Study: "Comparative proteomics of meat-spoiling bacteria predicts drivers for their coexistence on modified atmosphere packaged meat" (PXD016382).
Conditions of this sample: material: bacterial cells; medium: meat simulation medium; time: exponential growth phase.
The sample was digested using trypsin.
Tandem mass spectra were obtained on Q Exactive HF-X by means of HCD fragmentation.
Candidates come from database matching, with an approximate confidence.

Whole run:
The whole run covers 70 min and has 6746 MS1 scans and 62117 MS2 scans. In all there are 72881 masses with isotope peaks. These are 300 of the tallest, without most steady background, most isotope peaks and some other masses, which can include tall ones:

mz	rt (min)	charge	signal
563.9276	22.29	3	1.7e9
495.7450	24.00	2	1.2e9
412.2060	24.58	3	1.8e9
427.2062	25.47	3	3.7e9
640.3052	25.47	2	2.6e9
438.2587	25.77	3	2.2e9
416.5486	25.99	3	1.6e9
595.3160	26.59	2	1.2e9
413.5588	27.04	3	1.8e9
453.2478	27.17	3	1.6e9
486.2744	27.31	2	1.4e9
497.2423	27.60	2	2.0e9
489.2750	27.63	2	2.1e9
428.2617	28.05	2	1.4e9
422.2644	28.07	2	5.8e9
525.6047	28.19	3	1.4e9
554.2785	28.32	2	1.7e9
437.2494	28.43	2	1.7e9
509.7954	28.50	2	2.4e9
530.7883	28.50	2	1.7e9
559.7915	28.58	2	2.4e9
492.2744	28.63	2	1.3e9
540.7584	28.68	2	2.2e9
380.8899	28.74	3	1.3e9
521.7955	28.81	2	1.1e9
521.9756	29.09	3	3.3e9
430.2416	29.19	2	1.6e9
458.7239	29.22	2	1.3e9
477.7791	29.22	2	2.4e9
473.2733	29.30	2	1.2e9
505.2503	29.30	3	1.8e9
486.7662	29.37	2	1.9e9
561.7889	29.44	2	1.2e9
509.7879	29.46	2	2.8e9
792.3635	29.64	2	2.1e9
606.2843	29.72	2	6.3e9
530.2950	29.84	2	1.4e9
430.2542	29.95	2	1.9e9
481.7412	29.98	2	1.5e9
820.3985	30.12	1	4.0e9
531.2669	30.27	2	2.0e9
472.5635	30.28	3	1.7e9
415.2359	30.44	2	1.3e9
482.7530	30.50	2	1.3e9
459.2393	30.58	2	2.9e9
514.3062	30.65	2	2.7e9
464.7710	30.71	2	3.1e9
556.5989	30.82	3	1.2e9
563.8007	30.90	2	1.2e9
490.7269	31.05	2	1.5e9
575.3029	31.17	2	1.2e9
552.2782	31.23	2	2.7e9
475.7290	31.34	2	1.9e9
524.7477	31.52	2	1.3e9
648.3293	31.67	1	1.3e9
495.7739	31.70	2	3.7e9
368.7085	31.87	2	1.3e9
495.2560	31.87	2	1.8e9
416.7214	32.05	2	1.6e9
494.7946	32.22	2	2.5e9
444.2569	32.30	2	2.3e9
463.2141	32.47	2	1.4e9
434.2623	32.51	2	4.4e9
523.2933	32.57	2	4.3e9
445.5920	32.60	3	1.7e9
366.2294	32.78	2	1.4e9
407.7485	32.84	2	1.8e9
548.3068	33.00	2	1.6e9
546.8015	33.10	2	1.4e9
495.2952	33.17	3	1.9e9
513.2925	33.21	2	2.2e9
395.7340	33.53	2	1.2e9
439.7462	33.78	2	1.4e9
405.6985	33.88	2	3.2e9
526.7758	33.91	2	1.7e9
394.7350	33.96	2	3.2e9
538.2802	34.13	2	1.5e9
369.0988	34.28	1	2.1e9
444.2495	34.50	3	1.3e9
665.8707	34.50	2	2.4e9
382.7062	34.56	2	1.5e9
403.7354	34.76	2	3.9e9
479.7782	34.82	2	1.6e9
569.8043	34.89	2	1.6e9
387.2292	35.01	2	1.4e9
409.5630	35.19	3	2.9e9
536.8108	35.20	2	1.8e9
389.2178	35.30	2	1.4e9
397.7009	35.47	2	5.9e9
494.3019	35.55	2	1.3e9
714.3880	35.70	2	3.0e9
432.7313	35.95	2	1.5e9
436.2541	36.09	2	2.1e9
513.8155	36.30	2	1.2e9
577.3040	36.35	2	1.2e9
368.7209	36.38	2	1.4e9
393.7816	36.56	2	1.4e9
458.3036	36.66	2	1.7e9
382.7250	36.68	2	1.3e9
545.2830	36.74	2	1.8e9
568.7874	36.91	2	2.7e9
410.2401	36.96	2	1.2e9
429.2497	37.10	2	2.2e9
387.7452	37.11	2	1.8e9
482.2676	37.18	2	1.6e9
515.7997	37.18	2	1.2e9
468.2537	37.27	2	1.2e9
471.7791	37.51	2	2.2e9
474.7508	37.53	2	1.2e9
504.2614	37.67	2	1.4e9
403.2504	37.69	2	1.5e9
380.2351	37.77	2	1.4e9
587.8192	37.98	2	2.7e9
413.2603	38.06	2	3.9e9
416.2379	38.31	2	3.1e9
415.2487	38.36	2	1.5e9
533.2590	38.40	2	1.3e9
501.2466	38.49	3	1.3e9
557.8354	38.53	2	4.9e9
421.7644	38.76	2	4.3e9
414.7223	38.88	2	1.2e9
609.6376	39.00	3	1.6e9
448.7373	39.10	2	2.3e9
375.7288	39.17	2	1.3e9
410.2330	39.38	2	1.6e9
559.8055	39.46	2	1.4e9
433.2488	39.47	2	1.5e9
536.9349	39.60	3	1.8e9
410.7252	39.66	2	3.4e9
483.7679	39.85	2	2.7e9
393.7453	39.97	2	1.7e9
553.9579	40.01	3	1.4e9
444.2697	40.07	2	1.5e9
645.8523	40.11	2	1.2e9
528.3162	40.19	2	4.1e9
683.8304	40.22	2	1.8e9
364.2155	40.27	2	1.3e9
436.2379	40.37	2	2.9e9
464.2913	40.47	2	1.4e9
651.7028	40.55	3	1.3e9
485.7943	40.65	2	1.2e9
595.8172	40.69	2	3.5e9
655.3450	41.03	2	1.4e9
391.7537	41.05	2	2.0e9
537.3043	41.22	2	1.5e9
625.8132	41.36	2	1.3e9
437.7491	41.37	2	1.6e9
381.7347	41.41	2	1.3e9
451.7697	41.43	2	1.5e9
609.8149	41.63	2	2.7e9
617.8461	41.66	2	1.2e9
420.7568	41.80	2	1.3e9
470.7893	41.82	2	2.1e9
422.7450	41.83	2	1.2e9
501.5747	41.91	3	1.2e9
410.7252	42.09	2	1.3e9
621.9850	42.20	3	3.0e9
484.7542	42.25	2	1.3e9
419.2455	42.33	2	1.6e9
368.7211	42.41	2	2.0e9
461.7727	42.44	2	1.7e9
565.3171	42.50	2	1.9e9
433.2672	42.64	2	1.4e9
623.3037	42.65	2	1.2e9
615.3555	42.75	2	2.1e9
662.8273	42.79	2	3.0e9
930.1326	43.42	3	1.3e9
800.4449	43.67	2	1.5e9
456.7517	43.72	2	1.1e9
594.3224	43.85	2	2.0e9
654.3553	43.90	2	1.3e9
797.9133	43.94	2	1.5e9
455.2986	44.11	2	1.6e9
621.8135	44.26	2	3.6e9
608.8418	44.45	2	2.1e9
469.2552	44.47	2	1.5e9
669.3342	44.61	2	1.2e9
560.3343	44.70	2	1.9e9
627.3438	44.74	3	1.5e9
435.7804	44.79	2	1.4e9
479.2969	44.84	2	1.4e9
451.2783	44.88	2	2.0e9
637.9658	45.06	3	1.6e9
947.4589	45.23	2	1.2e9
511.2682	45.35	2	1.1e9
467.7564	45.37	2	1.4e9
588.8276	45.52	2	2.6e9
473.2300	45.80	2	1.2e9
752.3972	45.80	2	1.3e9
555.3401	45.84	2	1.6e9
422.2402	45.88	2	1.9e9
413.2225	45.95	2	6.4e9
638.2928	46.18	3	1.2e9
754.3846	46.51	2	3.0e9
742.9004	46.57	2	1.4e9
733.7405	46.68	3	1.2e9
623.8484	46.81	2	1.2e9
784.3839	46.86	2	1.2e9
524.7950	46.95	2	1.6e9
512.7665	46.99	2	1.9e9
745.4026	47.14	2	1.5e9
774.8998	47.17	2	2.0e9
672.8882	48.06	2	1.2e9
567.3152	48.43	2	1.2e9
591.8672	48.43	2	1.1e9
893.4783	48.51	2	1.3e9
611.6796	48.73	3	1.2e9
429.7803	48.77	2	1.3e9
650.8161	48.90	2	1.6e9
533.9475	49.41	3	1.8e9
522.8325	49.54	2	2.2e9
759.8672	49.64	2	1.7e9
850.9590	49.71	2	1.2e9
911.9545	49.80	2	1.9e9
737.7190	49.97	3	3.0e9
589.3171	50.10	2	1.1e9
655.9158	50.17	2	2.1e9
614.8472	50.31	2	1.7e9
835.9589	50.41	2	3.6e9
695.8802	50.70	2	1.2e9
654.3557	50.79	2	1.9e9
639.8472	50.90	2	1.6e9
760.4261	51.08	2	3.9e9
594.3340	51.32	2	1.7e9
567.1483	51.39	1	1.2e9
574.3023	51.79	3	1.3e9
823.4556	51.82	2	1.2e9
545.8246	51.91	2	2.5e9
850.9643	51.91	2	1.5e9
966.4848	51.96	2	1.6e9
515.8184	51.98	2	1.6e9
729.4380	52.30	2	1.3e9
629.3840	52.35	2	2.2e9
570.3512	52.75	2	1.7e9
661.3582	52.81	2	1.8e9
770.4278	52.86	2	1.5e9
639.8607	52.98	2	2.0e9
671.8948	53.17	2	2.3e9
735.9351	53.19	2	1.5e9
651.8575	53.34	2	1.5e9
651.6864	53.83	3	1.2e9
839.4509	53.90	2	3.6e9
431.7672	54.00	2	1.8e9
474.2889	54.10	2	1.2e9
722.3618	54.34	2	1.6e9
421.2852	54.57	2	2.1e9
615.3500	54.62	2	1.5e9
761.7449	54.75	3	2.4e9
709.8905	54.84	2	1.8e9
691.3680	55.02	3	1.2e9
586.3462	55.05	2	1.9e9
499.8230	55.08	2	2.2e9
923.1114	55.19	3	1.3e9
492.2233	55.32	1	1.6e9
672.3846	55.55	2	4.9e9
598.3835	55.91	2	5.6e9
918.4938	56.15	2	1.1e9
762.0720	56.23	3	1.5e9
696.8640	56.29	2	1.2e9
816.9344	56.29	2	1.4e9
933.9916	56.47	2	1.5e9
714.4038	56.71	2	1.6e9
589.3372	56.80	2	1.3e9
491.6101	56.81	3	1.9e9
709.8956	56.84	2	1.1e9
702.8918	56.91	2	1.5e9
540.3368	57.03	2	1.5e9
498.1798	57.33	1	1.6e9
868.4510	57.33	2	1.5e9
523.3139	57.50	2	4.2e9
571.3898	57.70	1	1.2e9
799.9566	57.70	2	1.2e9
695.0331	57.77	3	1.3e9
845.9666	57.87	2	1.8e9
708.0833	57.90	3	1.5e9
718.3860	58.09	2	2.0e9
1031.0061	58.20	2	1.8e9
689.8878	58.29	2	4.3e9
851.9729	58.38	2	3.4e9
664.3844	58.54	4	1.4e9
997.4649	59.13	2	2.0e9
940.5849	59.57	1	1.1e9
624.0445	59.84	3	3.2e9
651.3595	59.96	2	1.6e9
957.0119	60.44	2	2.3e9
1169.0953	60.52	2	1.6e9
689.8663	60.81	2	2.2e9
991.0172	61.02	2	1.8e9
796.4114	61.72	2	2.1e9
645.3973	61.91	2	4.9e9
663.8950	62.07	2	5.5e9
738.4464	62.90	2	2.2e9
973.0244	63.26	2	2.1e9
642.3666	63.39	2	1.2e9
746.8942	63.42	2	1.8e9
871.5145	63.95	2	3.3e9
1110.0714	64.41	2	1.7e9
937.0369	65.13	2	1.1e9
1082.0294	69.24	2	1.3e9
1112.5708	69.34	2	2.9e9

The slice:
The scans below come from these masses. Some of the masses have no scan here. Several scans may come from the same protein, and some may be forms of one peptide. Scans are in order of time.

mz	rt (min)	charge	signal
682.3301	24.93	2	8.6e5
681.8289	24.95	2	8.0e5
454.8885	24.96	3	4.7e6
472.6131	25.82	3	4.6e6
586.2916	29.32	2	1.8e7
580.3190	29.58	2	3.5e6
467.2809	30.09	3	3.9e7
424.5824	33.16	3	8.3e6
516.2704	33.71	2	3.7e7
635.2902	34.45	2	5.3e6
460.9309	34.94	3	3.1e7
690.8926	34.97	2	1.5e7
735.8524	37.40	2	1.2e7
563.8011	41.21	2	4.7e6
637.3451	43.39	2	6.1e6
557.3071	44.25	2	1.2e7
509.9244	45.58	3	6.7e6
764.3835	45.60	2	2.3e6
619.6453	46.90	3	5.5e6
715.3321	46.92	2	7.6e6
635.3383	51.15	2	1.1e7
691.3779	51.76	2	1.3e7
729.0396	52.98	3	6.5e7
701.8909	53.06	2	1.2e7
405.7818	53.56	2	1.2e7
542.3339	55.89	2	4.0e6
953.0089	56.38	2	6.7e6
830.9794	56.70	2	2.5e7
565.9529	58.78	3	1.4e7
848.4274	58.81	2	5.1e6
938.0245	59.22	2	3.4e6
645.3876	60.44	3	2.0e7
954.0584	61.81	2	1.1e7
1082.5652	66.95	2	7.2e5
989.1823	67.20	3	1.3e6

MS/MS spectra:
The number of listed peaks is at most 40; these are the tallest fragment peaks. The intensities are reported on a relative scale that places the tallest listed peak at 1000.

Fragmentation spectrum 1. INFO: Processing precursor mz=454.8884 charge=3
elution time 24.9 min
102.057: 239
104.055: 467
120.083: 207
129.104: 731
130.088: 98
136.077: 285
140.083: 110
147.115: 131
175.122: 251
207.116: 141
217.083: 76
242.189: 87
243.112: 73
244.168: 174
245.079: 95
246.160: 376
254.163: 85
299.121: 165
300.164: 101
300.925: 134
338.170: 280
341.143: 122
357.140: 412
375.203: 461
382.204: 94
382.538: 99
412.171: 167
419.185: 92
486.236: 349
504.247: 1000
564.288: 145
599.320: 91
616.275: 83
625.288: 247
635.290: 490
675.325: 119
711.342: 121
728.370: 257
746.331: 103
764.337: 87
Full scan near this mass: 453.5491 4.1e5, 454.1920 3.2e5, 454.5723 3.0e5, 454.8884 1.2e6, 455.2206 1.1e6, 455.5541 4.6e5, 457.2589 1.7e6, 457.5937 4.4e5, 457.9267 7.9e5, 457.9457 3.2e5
Assignment: LKNQDEMEEAR 99%
Protein: DNA-binding protein (CKN69_03430, A0A7Z8D063)
Marked peaks: {"E immonium": 102.057, "M immonium": 104.055, "y1": 175.122, "int(DE-28)": 217.083, "b2": 242.189, "int(NQ)": 243.112, "int(DE)": 245.079, "y2": 246.160, "b5^2": 300.164, "y3": 375.203, "y4-18": 486.236, "y4": 504.247, "b5": 599.320, "y10-18^2": 616.275, "y10^2": 625.288, "y5": 635.290, "b6-17": 711.342, "b6": 728.370, "y6-18": 746.331, "y6": 764.337}

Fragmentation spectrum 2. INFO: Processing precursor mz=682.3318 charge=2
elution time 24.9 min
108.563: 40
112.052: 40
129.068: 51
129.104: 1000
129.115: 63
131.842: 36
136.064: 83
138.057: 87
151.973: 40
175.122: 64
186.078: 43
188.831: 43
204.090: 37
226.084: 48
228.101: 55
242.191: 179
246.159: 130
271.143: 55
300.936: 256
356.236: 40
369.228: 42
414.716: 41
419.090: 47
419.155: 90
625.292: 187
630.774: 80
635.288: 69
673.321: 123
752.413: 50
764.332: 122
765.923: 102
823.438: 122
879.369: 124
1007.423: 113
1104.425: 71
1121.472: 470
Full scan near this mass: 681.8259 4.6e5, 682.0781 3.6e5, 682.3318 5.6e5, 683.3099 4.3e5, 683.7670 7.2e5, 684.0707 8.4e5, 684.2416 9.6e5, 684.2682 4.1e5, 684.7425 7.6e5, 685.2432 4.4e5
Assignment: LKNQDEMEEAR as its M+1 isotope 99%
Protein: DNA-binding protein (CKN69_03430, A0A7Z8D063)
Marked peaks: {"R immonium": 129.115, "y1": 175.122, "b2": 242.191, "y2": 246.159, "b3": 356.236, "y10^2": 625.292, "y5": 635.288, "precursor-17^2": 673.321, "y6": 764.332, "y7": 879.369, "y8": 1007.423, "y9-17": 1104.425, "y9": 1121.472}

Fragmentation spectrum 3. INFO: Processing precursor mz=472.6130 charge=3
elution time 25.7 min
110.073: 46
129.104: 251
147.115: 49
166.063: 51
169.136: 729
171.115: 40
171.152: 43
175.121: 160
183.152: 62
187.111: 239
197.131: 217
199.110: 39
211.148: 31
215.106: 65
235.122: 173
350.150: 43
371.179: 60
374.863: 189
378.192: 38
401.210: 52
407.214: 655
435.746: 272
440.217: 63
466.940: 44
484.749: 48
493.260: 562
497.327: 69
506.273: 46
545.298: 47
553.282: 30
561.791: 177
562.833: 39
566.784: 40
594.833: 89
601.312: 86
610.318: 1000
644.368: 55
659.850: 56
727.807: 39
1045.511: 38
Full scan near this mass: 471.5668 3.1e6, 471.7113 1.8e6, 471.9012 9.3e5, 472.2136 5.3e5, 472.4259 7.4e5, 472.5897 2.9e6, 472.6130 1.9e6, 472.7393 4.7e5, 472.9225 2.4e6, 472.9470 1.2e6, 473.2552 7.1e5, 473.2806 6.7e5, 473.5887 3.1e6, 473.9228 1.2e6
Assignment: KVVAETLRPM[+15.9949]QK 90%
Protein: Glutamate racemase (murI, A0A2R8A1S9)
Marked peaks: {"y1": 147.115, "b2-17": 211.148, "y9^2": 545.298, "y10^2": 594.833, "y11^2": 644.368}

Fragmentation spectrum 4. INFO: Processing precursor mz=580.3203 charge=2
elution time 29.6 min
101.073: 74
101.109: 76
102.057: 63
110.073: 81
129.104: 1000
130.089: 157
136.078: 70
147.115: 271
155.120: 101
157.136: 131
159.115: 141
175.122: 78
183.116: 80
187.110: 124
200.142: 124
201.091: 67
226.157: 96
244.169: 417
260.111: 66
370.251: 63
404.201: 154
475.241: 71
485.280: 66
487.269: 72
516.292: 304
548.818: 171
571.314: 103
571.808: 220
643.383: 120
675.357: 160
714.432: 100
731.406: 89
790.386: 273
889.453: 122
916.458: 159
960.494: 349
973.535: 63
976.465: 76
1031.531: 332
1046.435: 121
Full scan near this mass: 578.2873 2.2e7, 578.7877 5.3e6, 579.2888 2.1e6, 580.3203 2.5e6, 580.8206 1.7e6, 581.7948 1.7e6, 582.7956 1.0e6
Assignment: KAAVDSLAC[+57.0215]PK 99%
Protein: Glutamate racemase (murI, A0A2R8A1S9)
Marked peaks: {"a1": 101.109, "y1-18": 129.104, "y1-17": 130.089, "y1": 147.115, "b2-17": 183.116, "b2": 200.142, "y2-18": 226.157, "y2": 244.169, "b4": 370.251, "y3": 404.201, "y4": 475.241, "b5": 485.280, "precursor-18^2": 571.314, "precursor-17^2": 571.808, "y6": 675.357, "y7": 790.386, "y8": 889.453, "y9": 960.494, "y10": 1031.531}

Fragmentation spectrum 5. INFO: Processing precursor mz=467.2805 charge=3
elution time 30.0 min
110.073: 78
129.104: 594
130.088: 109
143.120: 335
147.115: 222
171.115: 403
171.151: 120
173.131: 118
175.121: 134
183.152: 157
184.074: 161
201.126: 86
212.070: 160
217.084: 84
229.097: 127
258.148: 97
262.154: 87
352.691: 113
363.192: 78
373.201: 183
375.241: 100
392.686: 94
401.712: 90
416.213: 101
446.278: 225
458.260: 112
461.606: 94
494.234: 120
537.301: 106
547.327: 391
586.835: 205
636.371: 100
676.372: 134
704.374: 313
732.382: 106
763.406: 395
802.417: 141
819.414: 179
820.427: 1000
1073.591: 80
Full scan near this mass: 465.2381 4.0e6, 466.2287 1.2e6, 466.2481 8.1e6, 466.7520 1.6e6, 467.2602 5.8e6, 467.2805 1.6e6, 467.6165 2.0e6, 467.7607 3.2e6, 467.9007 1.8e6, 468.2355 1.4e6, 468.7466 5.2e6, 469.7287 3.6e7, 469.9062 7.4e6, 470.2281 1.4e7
Compared with scan 3, the neutral mass is about 16.00 Da lighter. The peaks in common include scan 3's y1. Shifted by that mass, divided by the ion's charge: that scan's y9^2 to 537.301, y10^2 to 586.835, y11^2 to 636.371.
Assignment: KVVAETLRPMQK 90%
Protein: Glutamate racemase (murI, A0A2R8A1S9)
Marked peaks: {"y1-18": 129.104, "y1-17": 130.088, "y1": 147.115, "y2-17": 258.148, "precursor-17^3": 461.606, "y9^2": 537.301, "y10^2": 586.835, "y11^2": 636.371, "y9": 1073.591}
Apparently also in the isolation window: IGSETALSR (2+, m/z 467.26): b2 171.115, y1 175.121, y2 262.154, y3 375.241, y4 446.278, y5 547.327, y6 676.372, y7 763.406, y8 820.427

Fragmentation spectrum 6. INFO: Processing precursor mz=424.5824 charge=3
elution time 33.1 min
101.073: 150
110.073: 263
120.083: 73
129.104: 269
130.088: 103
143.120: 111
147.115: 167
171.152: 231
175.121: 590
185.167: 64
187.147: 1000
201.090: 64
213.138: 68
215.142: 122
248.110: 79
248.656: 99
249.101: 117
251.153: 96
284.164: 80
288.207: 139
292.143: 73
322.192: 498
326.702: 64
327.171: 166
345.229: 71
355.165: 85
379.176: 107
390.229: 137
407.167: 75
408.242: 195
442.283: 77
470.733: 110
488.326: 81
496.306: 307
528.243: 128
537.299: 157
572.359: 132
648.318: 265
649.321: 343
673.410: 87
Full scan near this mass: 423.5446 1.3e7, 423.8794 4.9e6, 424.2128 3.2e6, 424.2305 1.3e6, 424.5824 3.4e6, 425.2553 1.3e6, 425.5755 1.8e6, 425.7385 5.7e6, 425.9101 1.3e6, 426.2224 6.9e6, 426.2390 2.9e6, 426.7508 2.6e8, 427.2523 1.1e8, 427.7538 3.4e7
Assignment: VVAETLRPMQK 60%
Protein: Glutamate racemase (murI, A0A2R8A1S9), if the peptide is right
Marked peaks: {"y1-17": 130.088, "y1": 147.115, "a2": 171.152, "y9^2": 537.299}

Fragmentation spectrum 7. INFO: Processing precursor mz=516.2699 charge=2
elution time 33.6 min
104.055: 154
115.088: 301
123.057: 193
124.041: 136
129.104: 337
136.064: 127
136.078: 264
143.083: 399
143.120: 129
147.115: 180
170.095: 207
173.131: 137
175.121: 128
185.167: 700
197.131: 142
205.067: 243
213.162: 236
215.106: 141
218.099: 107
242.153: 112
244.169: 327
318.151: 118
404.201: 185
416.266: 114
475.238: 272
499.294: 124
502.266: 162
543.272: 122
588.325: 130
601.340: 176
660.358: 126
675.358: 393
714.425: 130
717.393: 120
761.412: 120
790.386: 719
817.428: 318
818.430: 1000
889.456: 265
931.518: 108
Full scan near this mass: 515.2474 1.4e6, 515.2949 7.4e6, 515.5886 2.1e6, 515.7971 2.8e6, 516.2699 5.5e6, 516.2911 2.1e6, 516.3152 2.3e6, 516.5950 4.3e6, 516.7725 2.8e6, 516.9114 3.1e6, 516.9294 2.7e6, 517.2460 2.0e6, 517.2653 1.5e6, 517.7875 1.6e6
Compared with scan 4, the neutral mass is about 128.10 Da lighter. Recurring here: scan 4's y1, y2, y3, y4, y6, y7 and y8. Moved by the same mass: scan 4's b4 to 242.153 (b3 here).
Assignment: AAVDSLAC[+57.0215]PK 99%
Protein: Glutamate racemase (murI, A0A2R8A1S9)
Marked peaks: {"a2": 115.088, "y1-18": 129.104, "b2": 143.083, "y1": 147.115, "b3": 242.153, "y2": 244.169, "y3": 404.201, "y4": 475.238, "y5": 588.325, "y6": 675.358, "y7": 790.386, "y8": 889.456}

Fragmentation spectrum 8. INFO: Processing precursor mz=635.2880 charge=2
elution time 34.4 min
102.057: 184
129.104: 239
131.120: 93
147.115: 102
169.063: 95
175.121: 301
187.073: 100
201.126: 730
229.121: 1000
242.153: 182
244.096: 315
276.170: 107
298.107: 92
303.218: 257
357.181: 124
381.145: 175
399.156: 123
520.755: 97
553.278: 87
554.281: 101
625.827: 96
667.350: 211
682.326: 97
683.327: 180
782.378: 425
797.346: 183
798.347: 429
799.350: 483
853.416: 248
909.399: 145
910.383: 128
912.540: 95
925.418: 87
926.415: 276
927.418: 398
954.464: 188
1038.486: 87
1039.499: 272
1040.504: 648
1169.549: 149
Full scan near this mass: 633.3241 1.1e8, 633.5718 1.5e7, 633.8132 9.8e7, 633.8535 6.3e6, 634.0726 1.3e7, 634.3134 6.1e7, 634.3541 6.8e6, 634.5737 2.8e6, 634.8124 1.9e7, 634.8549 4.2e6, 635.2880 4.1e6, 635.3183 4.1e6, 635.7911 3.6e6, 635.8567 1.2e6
Assignment: EGETADSYIER 90%
Protein: DNA-binding protein (CKN69_03430, A0A7Z8D063)
Marked peaks: {"a1": 102.057, "b2-18": 169.063, "y1": 175.121, "b2": 187.073, "b3-18": 298.107, "b4-18": 399.156, "y5": 667.350, "y6": 782.378, "y7": 853.416, "y8": 954.464}

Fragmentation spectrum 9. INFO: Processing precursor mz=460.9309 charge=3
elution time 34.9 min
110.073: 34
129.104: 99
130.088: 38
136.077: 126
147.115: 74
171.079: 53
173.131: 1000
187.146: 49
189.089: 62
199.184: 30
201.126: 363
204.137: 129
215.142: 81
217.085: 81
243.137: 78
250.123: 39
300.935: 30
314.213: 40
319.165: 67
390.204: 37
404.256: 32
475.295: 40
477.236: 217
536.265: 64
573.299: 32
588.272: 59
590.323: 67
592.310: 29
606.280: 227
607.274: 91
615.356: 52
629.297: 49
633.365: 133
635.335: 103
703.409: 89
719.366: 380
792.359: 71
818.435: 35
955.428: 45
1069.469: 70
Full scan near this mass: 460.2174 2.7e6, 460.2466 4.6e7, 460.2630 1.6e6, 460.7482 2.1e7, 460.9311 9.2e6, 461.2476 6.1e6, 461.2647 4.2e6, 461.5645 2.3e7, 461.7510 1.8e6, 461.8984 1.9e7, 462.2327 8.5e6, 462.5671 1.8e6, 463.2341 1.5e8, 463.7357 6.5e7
Assignment: NNHIGVIGTAGTVK 90%
Protein: Glutamate racemase (murI, A0A2R8A1S9)
Marked peaks: {"H immonium": 110.073, "y1-18": 129.104, "y1-17": 130.088, "y1": 147.115, "y4": 404.256, "y5": 475.295, "b5": 536.265, "y7-18": 615.356, "y7": 633.365, "b6": 635.335}
Apparently also in the isolation window: ITVNYYDETHK (3+, m/z 461.56): b2 215.142, b3 314.213, y5 629.297, y6 792.359, y7 955.428, y8 1069.469

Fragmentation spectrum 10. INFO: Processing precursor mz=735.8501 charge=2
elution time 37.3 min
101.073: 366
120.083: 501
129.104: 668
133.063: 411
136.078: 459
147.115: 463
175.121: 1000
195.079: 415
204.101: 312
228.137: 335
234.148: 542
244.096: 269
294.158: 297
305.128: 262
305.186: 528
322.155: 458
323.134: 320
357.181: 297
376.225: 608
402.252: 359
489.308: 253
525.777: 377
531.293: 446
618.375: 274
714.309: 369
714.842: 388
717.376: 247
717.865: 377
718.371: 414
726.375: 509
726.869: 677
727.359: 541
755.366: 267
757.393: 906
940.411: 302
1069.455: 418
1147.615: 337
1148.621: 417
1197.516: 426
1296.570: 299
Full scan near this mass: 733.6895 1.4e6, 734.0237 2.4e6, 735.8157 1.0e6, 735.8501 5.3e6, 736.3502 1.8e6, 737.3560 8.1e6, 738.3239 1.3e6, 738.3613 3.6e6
Assignment: C[+39.9949]PYGPRPEEQVR 35%
Protein: Glutamate racemase (murI, A0A2R8A1S9), if the peptide is right
Marked peaks: {"Q immonium": 101.073, "Y immonium": 136.078, "y1": 175.121, "int(EQV)": 357.181, "y3": 402.252, "y9-17^2": 525.777, "y4": 531.293, "b6": 714.309, "y6": 757.393, "b8": 940.411, "b9": 1069.455, "b10": 1197.516}

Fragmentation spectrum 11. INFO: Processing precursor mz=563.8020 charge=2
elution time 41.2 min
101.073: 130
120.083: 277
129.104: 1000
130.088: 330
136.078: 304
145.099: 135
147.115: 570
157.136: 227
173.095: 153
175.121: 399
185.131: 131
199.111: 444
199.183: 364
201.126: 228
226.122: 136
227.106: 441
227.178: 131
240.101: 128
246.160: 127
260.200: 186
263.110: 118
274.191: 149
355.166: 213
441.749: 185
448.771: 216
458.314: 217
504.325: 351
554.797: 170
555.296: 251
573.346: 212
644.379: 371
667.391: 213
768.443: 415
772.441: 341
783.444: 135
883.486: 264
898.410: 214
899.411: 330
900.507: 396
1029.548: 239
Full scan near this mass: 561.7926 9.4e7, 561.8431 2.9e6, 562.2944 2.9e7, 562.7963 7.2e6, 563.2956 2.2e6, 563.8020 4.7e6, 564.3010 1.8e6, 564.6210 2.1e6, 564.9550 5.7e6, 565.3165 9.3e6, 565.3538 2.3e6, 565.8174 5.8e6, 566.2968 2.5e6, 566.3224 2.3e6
Assignment: DDKTYPFIK 99%
Protein: UvrABC system protein C (uvrC, A0A2R8A1T7)
Marked peaks: {"F immonium": 120.083, "y1-18": 129.104, "y1-17": 130.088, "Y immonium": 136.078, "y1": 147.115, "y2": 260.200, "y7^2": 448.771, "y4": 504.325, "precursor-18^2": 554.797, "y5": 667.391, "y6": 768.443}

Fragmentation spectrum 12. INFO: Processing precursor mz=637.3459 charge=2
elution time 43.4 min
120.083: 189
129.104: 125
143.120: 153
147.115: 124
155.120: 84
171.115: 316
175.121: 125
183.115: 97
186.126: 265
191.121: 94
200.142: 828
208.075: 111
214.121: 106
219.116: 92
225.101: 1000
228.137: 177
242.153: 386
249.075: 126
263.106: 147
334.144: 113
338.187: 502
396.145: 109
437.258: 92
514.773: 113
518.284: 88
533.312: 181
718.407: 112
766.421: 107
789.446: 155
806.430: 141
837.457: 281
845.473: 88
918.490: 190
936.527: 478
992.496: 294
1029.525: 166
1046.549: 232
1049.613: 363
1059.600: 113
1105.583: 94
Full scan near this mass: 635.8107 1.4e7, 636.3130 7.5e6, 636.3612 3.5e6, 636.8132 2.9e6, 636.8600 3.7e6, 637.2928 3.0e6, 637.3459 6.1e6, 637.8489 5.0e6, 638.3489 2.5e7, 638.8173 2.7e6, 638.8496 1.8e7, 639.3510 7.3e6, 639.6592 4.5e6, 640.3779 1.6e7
Assignment: NIQEASIEELK 99%
Protein: UvrABC system protein C (uvrC, A0A2R8A1T7)
Marked peaks: {"y1-18": 129.104, "y1": 147.115, "a2": 200.142, "b2": 228.137, "b3-18": 338.187, "y9-18^2": 514.773, "y4": 518.284, "y6": 718.407, "y7": 789.446, "y8": 918.490, "y9-17": 1029.525, "y9": 1046.549}
Apparently also in the isolation window: SHIVAITFTER (2+, m/z 637.36): y1 175.121, b2 225.101, b4 437.258, y6 766.421, y7 837.457, y8 936.527, y9 1049.613

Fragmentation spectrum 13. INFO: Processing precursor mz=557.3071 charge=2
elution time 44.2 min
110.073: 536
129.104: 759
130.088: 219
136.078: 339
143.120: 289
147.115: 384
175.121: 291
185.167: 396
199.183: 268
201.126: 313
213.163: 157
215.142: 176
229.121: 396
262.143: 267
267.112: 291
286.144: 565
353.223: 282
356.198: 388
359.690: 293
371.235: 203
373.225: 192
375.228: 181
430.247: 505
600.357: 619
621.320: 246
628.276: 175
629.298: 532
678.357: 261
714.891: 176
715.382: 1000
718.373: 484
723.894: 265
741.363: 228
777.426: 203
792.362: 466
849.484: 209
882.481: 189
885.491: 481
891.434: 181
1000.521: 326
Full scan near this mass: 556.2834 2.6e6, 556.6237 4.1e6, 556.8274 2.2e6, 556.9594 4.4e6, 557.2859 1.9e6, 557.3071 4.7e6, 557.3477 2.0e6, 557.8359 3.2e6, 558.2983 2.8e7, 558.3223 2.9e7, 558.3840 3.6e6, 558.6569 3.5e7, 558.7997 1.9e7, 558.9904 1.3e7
Assignment: LDGIDGLGPTR 99%
Protein: UvrABC system protein C (uvrC, A0A2R8A1T7)
Marked peaks: {"y1": 175.121, "a2": 201.126, "b2": 229.121, "b3": 286.144, "y3-17": 356.198, "y3": 373.225, "y4": 430.247, "y6": 600.357, "y7": 715.382, "y9": 885.491, "y10": 1000.521}
Apparently also in the isolation window: HEVDFILDK (2+, m/z 558.30): y1 147.115, y2 262.143, b2 267.112, y3 375.228, b5 628.276, b6 741.363, y7 849.484

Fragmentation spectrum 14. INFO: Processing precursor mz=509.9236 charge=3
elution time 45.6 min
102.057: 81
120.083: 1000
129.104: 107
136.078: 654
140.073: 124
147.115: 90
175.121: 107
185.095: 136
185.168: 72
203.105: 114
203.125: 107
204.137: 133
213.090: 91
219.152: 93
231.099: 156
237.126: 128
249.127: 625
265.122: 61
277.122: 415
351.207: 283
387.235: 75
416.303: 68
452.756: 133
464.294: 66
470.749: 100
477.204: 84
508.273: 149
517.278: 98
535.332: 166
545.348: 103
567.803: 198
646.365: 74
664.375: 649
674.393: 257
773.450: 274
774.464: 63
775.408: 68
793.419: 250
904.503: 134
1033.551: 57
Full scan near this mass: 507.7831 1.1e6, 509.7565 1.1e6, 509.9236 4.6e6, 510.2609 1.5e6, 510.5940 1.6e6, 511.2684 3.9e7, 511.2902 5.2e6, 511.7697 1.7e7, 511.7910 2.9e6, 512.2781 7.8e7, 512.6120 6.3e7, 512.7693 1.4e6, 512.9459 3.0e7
Assignment: ETYTEMVEEIKR 99%
Protein: UvrABC system protein C (uvrC, A0A2R8A1T7)
Marked peaks: {"a1": 102.057, "Y immonium": 136.078, "y1": 175.121, "a2": 203.105, "b2-18": 213.090, "b2": 231.099, "y6^2": 387.235, "y3": 416.303, "y7^2": 452.756, "b4-18": 477.204, "y8-18^2": 508.273, "y8^2": 517.278, "y4": 545.348, "y9^2": 567.803, "y5": 674.393, "y7": 904.503, "y8": 1033.551}

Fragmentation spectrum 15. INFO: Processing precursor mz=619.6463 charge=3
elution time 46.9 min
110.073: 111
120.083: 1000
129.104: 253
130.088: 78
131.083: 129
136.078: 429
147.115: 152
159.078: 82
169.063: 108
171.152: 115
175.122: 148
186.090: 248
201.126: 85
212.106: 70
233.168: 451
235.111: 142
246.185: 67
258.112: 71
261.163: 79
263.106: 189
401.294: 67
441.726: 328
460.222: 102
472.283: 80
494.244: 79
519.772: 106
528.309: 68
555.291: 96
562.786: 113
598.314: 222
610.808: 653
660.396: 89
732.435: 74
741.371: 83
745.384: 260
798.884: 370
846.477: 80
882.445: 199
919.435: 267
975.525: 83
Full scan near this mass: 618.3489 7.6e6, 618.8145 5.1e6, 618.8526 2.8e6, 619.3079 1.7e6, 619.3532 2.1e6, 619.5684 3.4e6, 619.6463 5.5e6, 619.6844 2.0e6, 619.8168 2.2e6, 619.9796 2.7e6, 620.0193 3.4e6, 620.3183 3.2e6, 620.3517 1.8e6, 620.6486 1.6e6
Assignment: FLN[+0.9840]GGYEDVKNELTEK 30%
Protein: UvrABC system protein C (uvrC, A0A2R8A1T7), if the peptide is right
Marked peaks: {"F immonium": 120.083, "y1-17": 130.088, "Y immonium": 136.078, "y1": 147.115, "a2": 233.168, "b2": 261.163, "y4-18": 472.283, "y13^2": 741.371, "y14^2": 798.884}

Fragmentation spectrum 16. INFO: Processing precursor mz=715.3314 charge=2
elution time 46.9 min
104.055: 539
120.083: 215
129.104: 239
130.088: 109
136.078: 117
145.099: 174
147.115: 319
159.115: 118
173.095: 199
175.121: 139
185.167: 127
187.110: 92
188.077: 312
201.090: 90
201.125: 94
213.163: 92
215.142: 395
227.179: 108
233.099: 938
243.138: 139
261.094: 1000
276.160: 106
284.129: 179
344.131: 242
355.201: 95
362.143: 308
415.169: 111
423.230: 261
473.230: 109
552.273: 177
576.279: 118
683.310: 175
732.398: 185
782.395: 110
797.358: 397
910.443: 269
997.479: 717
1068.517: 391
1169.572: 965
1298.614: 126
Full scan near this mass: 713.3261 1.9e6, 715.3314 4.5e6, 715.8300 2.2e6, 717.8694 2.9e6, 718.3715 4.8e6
Assignment: METASLNMEFEK 99%
Protein: UvrABC system protein C (uvrC, A0A2R8A1T7)
Marked peaks: {"M immonium": 104.055, "F immonium": 120.083, "y1-18": 129.104, "y1-17": 130.088, "int(TA-28)": 145.099, "y1": 147.115, "int(TA)": 173.095, "int(SL)": 201.125, "a2": 233.099, "b2": 261.094, "y2": 276.160, "b3-18": 344.131, "b3": 362.143, "b4-18": 415.169, "y3": 423.230, "y4": 552.273, "y10-18^2": 576.279, "y5": 683.310, "y6": 797.358, "y7": 910.443, "y8": 997.479, "y9": 1068.517, "y10": 1169.572, "y11": 1298.614}

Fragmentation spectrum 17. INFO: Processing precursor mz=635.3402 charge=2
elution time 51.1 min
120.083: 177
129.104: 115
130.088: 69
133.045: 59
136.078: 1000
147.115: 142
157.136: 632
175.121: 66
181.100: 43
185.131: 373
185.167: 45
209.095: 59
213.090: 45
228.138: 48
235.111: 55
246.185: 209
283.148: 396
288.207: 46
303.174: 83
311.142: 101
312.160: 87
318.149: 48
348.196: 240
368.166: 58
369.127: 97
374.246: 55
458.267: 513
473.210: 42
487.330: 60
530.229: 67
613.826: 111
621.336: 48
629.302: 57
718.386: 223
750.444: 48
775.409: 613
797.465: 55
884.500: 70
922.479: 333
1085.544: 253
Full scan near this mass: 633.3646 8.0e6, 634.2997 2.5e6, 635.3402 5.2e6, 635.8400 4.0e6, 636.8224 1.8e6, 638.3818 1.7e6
Assignment: AIYFGPYPDVK 99%
Protein: UvrABC system protein C (uvrC, A0A2R8A1T7)
Marked peaks: {"F immonium": 120.083, "y1-18": 129.104, "y1-17": 130.088, "Y immonium": 136.078, "y1": 147.115, "a2": 157.136, "b2": 185.131, "int(PD)": 213.090, "y2": 246.185, "int(YF-28)": 283.148, "int(YF)": 311.142, "int(PDV)": 312.160, "int(GPY)": 318.149, "b3": 348.196, "int(YFG)": 368.166, "y4": 458.267, "int(PYPD)": 473.210, "y5": 621.336, "y6": 718.386, "y7": 775.409, "y8": 922.479, "y9": 1085.544}

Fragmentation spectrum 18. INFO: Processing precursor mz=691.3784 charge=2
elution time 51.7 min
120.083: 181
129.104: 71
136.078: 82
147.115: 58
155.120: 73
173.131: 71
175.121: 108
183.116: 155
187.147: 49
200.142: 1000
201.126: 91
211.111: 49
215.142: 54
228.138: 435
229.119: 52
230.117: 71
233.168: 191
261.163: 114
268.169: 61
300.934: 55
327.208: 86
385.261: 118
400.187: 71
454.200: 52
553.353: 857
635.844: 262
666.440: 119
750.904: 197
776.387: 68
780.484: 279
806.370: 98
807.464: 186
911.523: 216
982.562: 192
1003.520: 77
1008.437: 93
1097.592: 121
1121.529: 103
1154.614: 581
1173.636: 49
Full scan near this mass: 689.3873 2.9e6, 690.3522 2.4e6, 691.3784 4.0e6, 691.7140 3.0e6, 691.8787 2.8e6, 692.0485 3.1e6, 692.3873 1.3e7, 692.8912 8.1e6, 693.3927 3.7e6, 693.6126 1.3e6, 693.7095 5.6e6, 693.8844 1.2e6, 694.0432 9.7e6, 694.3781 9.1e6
Assignment: NLGDAMNIPAPIR 99%
Protein: UvrABC system protein C (uvrC, A0A2R8A1T7)
Marked peaks: {"y1": 175.121, "a2": 200.142, "b2-17": 211.111, "b2": 228.138, "y3": 385.261, "b4": 400.187, "b5-17": 454.200, "y5": 553.353, "y6": 666.440, "y7": 780.484, "y8": 911.523, "y9": 982.562, "y10": 1097.592, "y11": 1154.614}

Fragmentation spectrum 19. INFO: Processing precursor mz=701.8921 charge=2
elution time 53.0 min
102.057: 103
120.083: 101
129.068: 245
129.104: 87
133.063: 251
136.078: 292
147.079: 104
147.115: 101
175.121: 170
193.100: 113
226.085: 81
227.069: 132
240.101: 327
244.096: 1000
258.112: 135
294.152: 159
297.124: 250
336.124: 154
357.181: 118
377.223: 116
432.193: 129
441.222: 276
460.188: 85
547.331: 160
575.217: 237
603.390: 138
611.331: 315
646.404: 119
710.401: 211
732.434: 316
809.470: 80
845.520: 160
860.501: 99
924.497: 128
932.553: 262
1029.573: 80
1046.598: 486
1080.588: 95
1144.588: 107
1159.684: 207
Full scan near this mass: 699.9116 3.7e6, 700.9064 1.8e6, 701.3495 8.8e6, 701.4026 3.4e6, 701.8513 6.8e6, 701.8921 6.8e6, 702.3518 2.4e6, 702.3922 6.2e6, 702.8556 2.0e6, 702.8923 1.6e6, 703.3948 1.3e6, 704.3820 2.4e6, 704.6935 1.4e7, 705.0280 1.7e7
Assignment: DQINSIETTLIR 99%
Protein: UvrABC system protein C (uvrC, A0A2R8A1T7)
Marked peaks: {"E immonium": 102.057, "y1": 175.121, "b2-18": 226.085, "b2-17": 227.069, "b2": 244.096, "b3": 357.181, "y5": 603.390, "y6": 732.434, "y7": 845.520, "y8": 932.553, "y9-17": 1029.573, "y9": 1046.598, "y10": 1159.684}

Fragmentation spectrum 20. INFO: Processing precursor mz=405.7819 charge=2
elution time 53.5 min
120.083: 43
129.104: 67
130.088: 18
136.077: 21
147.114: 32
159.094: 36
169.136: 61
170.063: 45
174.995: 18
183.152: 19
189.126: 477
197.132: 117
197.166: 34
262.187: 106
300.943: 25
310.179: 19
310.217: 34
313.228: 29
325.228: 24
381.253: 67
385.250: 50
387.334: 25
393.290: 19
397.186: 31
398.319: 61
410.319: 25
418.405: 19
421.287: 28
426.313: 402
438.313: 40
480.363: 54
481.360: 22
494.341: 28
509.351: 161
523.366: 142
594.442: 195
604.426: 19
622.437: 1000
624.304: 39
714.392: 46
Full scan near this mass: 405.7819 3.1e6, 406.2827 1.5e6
Assignment: KLAIPVIG 90%
Protein: Glutamate racemase (murI, A0A2R8A1S9)
Marked peaks: {"int(PV-28)": 169.136, "y2": 189.126, "int(PV)": 197.132, "b5^2": 262.187, "int(IPV)": 310.217, "b3": 313.228, "int(AIPV)": 381.253, "y4": 385.250, "a4": 398.319, "b4": 426.313, "b5": 523.366, "a6": 594.442, "b6-18": 604.426, "b6": 622.437}

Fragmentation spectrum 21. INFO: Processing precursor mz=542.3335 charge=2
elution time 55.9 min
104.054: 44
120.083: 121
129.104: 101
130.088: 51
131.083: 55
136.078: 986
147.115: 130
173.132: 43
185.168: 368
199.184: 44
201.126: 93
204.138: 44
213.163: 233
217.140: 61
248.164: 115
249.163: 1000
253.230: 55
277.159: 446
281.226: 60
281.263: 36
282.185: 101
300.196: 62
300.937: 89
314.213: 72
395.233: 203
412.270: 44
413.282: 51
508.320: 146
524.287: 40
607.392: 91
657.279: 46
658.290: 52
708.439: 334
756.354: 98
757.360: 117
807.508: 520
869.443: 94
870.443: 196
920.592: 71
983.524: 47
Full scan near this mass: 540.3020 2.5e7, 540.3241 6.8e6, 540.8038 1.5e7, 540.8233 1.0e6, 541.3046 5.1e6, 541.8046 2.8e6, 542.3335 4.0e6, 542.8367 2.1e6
Assignment: YLVTVIFTK 99%
Protein: DNA-binding protein (CKN69_03430, A0A7Z8D063)
Marked peaks: {"F immonium": 120.083, "y1-18": 129.104, "y1-17": 130.088, "Y immonium": 136.078, "y1": 147.115, "int(VT-28)": 173.132, "int(LV-28)": 185.168, "int(VT)": 201.126, "int(LV)": 213.163, "y2": 248.164, "a2": 249.163, "b2": 277.159, "int(VTV-18)": 282.185, "int(VTV)": 300.196, "int(LVT)": 314.213, "y3": 395.233, "int(LVTV)": 413.282, "y4": 508.320, "y5": 607.392, "y6": 708.439, "y7": 807.508, "y8": 920.592}

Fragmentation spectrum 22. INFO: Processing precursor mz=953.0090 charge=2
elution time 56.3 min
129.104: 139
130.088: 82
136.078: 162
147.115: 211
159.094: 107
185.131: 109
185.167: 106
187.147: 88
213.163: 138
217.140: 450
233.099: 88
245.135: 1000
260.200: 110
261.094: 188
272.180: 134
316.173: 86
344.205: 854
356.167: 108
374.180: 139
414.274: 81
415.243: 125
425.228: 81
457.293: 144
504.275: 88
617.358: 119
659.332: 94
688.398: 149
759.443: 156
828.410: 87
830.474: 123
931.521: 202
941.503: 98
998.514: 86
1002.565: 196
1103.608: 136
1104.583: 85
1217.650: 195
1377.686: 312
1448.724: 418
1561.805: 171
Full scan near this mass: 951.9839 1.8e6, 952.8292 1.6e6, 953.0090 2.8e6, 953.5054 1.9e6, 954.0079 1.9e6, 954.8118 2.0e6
Assignment: MLVIAC[+57.0215]NTATAAALEDIK 99%
Protein: Glutamate racemase (murI, A0A2R8A1S9)
Marked peaks: {"y1-18": 129.104, "y1-17": 130.088, "y1": 147.115, "int(IA)": 185.131, "int(LV-28)": 185.167, "int(LV)": 213.163, "a2": 217.140, "b2": 245.135, "y2": 260.200, "b3": 344.205, "b4": 457.293, "y4": 504.275, "y5": 617.358, "y6": 688.398, "y8": 830.474, "y9": 931.521, "y10": 1002.565, "y11": 1103.608, "y12": 1217.650, "y13": 1377.686, "y14": 1448.724, "y15": 1561.805}

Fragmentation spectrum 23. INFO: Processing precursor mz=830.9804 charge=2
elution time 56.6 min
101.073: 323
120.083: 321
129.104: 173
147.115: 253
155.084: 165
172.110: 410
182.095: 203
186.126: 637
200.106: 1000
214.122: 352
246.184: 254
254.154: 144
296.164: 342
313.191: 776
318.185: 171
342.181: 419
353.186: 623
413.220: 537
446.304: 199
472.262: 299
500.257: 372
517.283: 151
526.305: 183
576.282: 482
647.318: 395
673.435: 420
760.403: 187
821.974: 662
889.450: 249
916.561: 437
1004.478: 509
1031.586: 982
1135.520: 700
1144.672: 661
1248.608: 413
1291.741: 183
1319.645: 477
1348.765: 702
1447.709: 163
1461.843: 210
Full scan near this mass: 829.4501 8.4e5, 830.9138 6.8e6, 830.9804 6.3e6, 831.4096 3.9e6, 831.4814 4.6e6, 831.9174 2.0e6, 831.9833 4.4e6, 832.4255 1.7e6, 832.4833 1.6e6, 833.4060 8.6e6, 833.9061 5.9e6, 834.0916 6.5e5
Assignment: QAIGFIDSGVGGLTVVK 99%
Protein: Glutamate racemase (murI, A0A2R8A1S9)
Marked peaks: {"a1": 101.073, "F immonium": 120.083, "y1-18": 129.104, "y1": 147.115, "a2": 172.110, "b2-18": 182.095, "b2": 200.106, "y2": 246.184, "b3-17": 296.164, "b3": 313.191, "int(IGF)": 318.185, "b4-17": 353.186, "y4": 446.304, "b5-17": 500.257, "b5": 517.283, "y7": 673.435, "precursor-18^2": 821.974, "b9": 889.450, "y10": 916.561, "y11": 1031.586, "y12": 1144.672, "y13": 1291.741, "y14": 1348.765, "y15": 1461.843}
Apparently also in the isolation window: NVQALMDELAGTENR (2+, m/z 830.91): b2 214.122, b3 342.181, b4 413.220, b5 526.305, y5 576.282, y6 647.318, y7 760.403, y9 1004.478, y10 1135.520, y11 1248.608, y12 1319.645, y13 1447.709

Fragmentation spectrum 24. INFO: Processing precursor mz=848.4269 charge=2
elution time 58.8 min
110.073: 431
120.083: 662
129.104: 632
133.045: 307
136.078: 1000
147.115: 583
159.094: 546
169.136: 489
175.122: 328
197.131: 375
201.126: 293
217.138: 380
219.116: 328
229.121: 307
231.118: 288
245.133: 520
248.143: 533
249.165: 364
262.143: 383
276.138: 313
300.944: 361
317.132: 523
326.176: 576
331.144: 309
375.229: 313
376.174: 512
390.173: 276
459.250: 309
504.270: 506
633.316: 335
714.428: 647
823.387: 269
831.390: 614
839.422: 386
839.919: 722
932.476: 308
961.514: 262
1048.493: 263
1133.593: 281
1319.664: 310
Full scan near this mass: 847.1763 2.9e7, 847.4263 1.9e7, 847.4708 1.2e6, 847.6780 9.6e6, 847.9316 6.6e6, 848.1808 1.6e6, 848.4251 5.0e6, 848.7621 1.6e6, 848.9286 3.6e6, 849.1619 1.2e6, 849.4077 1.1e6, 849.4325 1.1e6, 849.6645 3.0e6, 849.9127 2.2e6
Assignment: QFTWEMTHFLLDK 90%
Protein: Glutamate racemase (murI, A0A2R8A1S9)
Marked peaks: {"H immonium": 110.073, "F immonium": 120.083, "y1-18": 129.104, "y1": 147.115, "W immonium": 159.094, "a2": 248.143, "y2": 262.143, "b2": 276.138, "y3": 375.229, "precursor-18^2": 839.422, "precursor-17^2": 839.919, "y10": 1319.664}

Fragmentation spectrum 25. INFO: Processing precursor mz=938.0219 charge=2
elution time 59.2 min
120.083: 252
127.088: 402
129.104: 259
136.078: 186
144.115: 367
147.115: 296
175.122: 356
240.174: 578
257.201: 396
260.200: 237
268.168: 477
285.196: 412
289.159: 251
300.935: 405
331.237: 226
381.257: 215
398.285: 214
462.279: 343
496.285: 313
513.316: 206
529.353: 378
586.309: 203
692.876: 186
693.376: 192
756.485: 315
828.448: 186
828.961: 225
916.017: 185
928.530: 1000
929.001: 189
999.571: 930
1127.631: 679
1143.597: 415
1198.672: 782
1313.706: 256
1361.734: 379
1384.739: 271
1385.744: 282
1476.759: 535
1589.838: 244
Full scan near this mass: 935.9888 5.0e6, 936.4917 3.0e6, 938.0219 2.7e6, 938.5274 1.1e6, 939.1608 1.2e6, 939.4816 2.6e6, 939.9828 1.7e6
Assignment: unknown

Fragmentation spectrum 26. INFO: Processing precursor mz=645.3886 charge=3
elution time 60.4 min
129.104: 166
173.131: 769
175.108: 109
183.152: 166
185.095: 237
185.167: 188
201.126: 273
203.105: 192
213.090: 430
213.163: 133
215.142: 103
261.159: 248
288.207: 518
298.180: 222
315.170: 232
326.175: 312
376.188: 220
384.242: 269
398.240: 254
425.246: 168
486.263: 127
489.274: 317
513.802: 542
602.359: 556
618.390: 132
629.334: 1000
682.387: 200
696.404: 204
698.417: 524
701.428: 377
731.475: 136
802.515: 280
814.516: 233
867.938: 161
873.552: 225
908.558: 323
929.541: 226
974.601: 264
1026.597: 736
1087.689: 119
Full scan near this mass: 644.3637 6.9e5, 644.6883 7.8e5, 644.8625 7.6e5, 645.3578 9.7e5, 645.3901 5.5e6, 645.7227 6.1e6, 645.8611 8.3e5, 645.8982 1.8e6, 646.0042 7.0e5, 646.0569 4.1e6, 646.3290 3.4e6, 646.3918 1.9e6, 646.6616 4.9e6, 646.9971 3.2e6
Assignment: VLKDELPLPDLVLIDGGK 99%
Protein: UvrABC system protein C (uvrC, A0A2R8A1T7)
Marked peaks: {"y1-18": 129.104, "int(PD-28)": 185.095, "a2": 185.167, "int(PD)": 213.090, "b2": 213.163, "y3": 261.159, "int(LPD)": 326.175, "y4": 376.188, "b7^2": 398.240, "int(PDLV)": 425.246, "int(LKDE)": 486.263, "y5": 489.274, "y10^2": 513.802, "y6": 602.359, "b6": 698.417, "y7": 701.428, "y8": 814.516, "b8": 908.558, "y9": 929.541, "y10": 1026.597}
Apparently also in the isolation window: TTLTAAITSVLAK (2+, m/z 645.40): b2 203.105, y6 618.390, y7 731.475, y8 802.515, y9 873.552, y10 974.601, y11 1087.689

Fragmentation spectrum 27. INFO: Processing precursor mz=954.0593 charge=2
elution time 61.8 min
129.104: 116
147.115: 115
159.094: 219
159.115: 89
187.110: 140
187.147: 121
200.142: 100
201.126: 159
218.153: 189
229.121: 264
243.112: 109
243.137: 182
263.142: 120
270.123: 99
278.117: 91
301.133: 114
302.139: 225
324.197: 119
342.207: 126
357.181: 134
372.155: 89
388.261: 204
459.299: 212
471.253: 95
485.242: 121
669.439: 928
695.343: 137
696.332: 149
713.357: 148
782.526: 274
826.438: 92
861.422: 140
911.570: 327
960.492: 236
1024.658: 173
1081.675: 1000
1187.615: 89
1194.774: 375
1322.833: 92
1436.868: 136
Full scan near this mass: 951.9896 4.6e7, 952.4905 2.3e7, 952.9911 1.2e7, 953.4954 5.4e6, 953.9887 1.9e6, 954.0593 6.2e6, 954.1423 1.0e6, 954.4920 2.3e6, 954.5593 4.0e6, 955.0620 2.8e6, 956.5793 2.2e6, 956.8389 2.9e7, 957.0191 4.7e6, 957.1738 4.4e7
Assignment: EVLENQLGLEIPIAGLAK 99%
Protein: UvrABC system protein C (uvrC, A0A2R8A1T7)
Marked peaks: {"y1-18": 129.104, "y1": 147.115, "y2-18": 200.142, "a2": 201.126, "y2": 218.153, "b2": 229.121, "int(NQ)": 243.112, "int(LE)": 243.137, "b3-18": 324.197, "b3": 342.207, "int(LEN)": 357.181, "int(ENQ)": 372.155, "y4": 388.261, "y5": 459.299, "b4": 471.253, "int(LENQ)": 485.242, "y7": 669.439, "b6-18": 695.343, "b6-17": 696.332, "b6": 713.357, "y8": 782.526, "b7": 826.438, "y9": 911.570, "y10": 1024.658, "y11": 1081.675, "y12": 1194.774, "y13": 1322.833, "y14": 1436.868}

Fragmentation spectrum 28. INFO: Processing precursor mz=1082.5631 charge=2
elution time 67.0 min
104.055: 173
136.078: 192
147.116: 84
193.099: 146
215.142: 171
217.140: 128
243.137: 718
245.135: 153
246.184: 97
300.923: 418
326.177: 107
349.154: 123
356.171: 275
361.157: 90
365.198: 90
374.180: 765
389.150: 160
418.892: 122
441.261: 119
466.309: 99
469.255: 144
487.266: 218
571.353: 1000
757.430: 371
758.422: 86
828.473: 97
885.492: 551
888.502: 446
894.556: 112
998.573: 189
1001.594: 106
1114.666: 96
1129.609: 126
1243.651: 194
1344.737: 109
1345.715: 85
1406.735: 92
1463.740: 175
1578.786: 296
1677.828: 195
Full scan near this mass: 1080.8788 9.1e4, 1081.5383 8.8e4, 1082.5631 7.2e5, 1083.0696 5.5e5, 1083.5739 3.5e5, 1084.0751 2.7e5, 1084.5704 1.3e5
Assignment: ELMIVDGYNMIGAWPDLVK 99%
Protein: DNA-binding protein (CKN69_03430, A0A7Z8D063)
Marked peaks: {"M immonium": 104.055, "Y immonium": 136.078, "y1": 147.116, "a2": 215.142, "int(LM-28)": 217.140, "b2": 243.137, "int(LM)": 245.135, "y2": 246.184, "int(PDL)": 326.177, "b3-18": 356.171, "b3": 374.180, "b4-18": 469.255, "b4": 487.266, "y5": 571.353, "y6": 757.430, "y7": 828.473, "y8": 885.492, "y9": 998.573, "y10": 1129.609, "y11": 1243.651, "y12": 1406.735, "y13": 1463.740, "y14": 1578.786, "y15": 1677.828}

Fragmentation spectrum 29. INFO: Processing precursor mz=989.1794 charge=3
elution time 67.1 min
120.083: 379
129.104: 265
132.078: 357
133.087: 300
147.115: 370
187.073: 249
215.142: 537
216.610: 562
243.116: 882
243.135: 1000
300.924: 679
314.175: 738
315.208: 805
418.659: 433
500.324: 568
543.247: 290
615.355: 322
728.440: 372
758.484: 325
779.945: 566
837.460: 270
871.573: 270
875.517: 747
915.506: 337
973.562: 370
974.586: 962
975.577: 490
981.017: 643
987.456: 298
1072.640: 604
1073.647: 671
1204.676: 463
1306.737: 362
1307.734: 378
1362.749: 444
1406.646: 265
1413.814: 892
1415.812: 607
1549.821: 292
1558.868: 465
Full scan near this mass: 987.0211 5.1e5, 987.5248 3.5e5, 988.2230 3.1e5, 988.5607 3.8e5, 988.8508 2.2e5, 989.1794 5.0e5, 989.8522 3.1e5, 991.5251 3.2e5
Assignment: IEAFDNSNIMGVDPVSAMVVFIDGKPAK as its M+1 isotope 95%
Protein: UvrABC system protein C (uvrC, A0A2R8A1T7)
Marked peaks: {"F immonium": 120.083, "y1-18": 129.104, "y1": 147.115, "a2": 215.142, "b2": 243.135, "b3": 314.175, "y3": 315.208, "y5": 500.324, "y6": 615.355, "y7": 728.440, "y15^2": 779.945, "y16^2": 837.460, "y8": 875.517, "y18^2": 915.506, "y9": 974.586, "y19^2": 981.017, "b9-17": 987.456, "y10": 1073.647, "y11": 1204.676, "y13": 1362.749, "b13": 1406.646, "y15": 1558.868}

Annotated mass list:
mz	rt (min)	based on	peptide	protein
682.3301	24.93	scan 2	LKNQDEMEEAR as its M+1 isotope	DNA-binding protein (A0A7Z8D063)
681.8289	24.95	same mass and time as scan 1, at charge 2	LKNQDEMEEAR	DNA-binding protein (A0A7Z8D063)
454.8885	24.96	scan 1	LKNQDEMEEAR	DNA-binding protein (A0A7Z8D063)
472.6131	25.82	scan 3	KVVAETLRPM[+15.9949]QK	murI
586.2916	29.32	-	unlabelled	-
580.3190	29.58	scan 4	KAAVDSLAC[+57.0215]PK	murI
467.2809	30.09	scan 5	KVVAETLRPMQK	murI
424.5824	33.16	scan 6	VVAETLRPMQK (uncertain)	murI, if the peptide is right
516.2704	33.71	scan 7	AAVDSLAC[+57.0215]PK	murI
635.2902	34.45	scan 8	EGETADSYIER	DNA-binding protein (A0A7Z8D063)
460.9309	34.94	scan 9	NNHIGVIGTAGTVK	murI
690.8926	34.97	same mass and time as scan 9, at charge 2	NNHIGVIGTAGTVK	murI
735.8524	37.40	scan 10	C[+39.9949]PYGPRPEEQVR (only a guess)	murI, if the peptide is right
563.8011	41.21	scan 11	DDKTYPFIK	uvrC
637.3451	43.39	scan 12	NIQEASIEELK	uvrC
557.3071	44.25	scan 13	LDGIDGLGPTR	uvrC
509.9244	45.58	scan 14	ETYTEMVEEIKR	uvrC
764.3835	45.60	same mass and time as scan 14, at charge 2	ETYTEMVEEIKR	uvrC
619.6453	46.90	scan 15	FLN[+0.9840]GGYEDVKNELTEK (only a guess)	uvrC, if the peptide is right
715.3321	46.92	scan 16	METASLNMEFEK	uvrC
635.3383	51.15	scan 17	AIYFGPYPDVK	uvrC
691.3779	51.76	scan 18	NLGDAMNIPAPIR	uvrC
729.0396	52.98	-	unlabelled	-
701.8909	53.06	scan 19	DQINSIETTLIR	uvrC
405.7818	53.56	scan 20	KLAIPVIG	murI
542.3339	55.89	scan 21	YLVTVIFTK	DNA-binding protein (A0A7Z8D063)
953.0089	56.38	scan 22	MLVIAC[+57.0215]NTATAAALEDIK	murI
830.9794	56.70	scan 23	QAIGFIDSGVGGLTVVK	murI
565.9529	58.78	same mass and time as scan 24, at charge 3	QFTWEMTHFLLDK	murI
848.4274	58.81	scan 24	QFTWEMTHFLLDK	murI
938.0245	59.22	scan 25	unlabelled	-
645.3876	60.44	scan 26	VLKDELPLPDLVLIDGGK	uvrC
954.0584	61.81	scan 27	EVLENQLGLEIPIAGLAK	uvrC
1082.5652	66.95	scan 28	ELMIVDGYNMIGAWPDLVK	DNA-binding protein (A0A7Z8D063)
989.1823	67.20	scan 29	IEAFDNSNIMGVDPVSAMVVFIDGKPAK as its M+1 isotope	uvrC

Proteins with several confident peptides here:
- Scans 1, 2, 8, 21 and 28: 4 peptides of DNA-binding protein (CKN69_03430, A0A7Z8D063). These scans cover residues 4-33 and 70-89 of its 175 residues.
- Scans 3, 4, 5, 7, 9, 20, 22, 23 and 24: 8 peptides of Glutamate racemase (murI, A0A2R8A1S9). These scans cover residues 4-20, 52-64, 68-85, 87-94, 109-122, 136-146 and 163-174 of its 270 residues. Scans 6 and 10 may belong here too.
- Scans 11, 12, 13, 14, 16, 17, 18, 19, 26, 27 and 29: 11 peptides of UvrABC system protein C (uvrC, A0A2R8A1T7). These scans cover residues 95-103, 123-133, 178-189, 206-217, 223-234, 368-408, 439-456, 464-481, 539-549 and 562-572 of its 592 residues. Scan 15 may belong here too.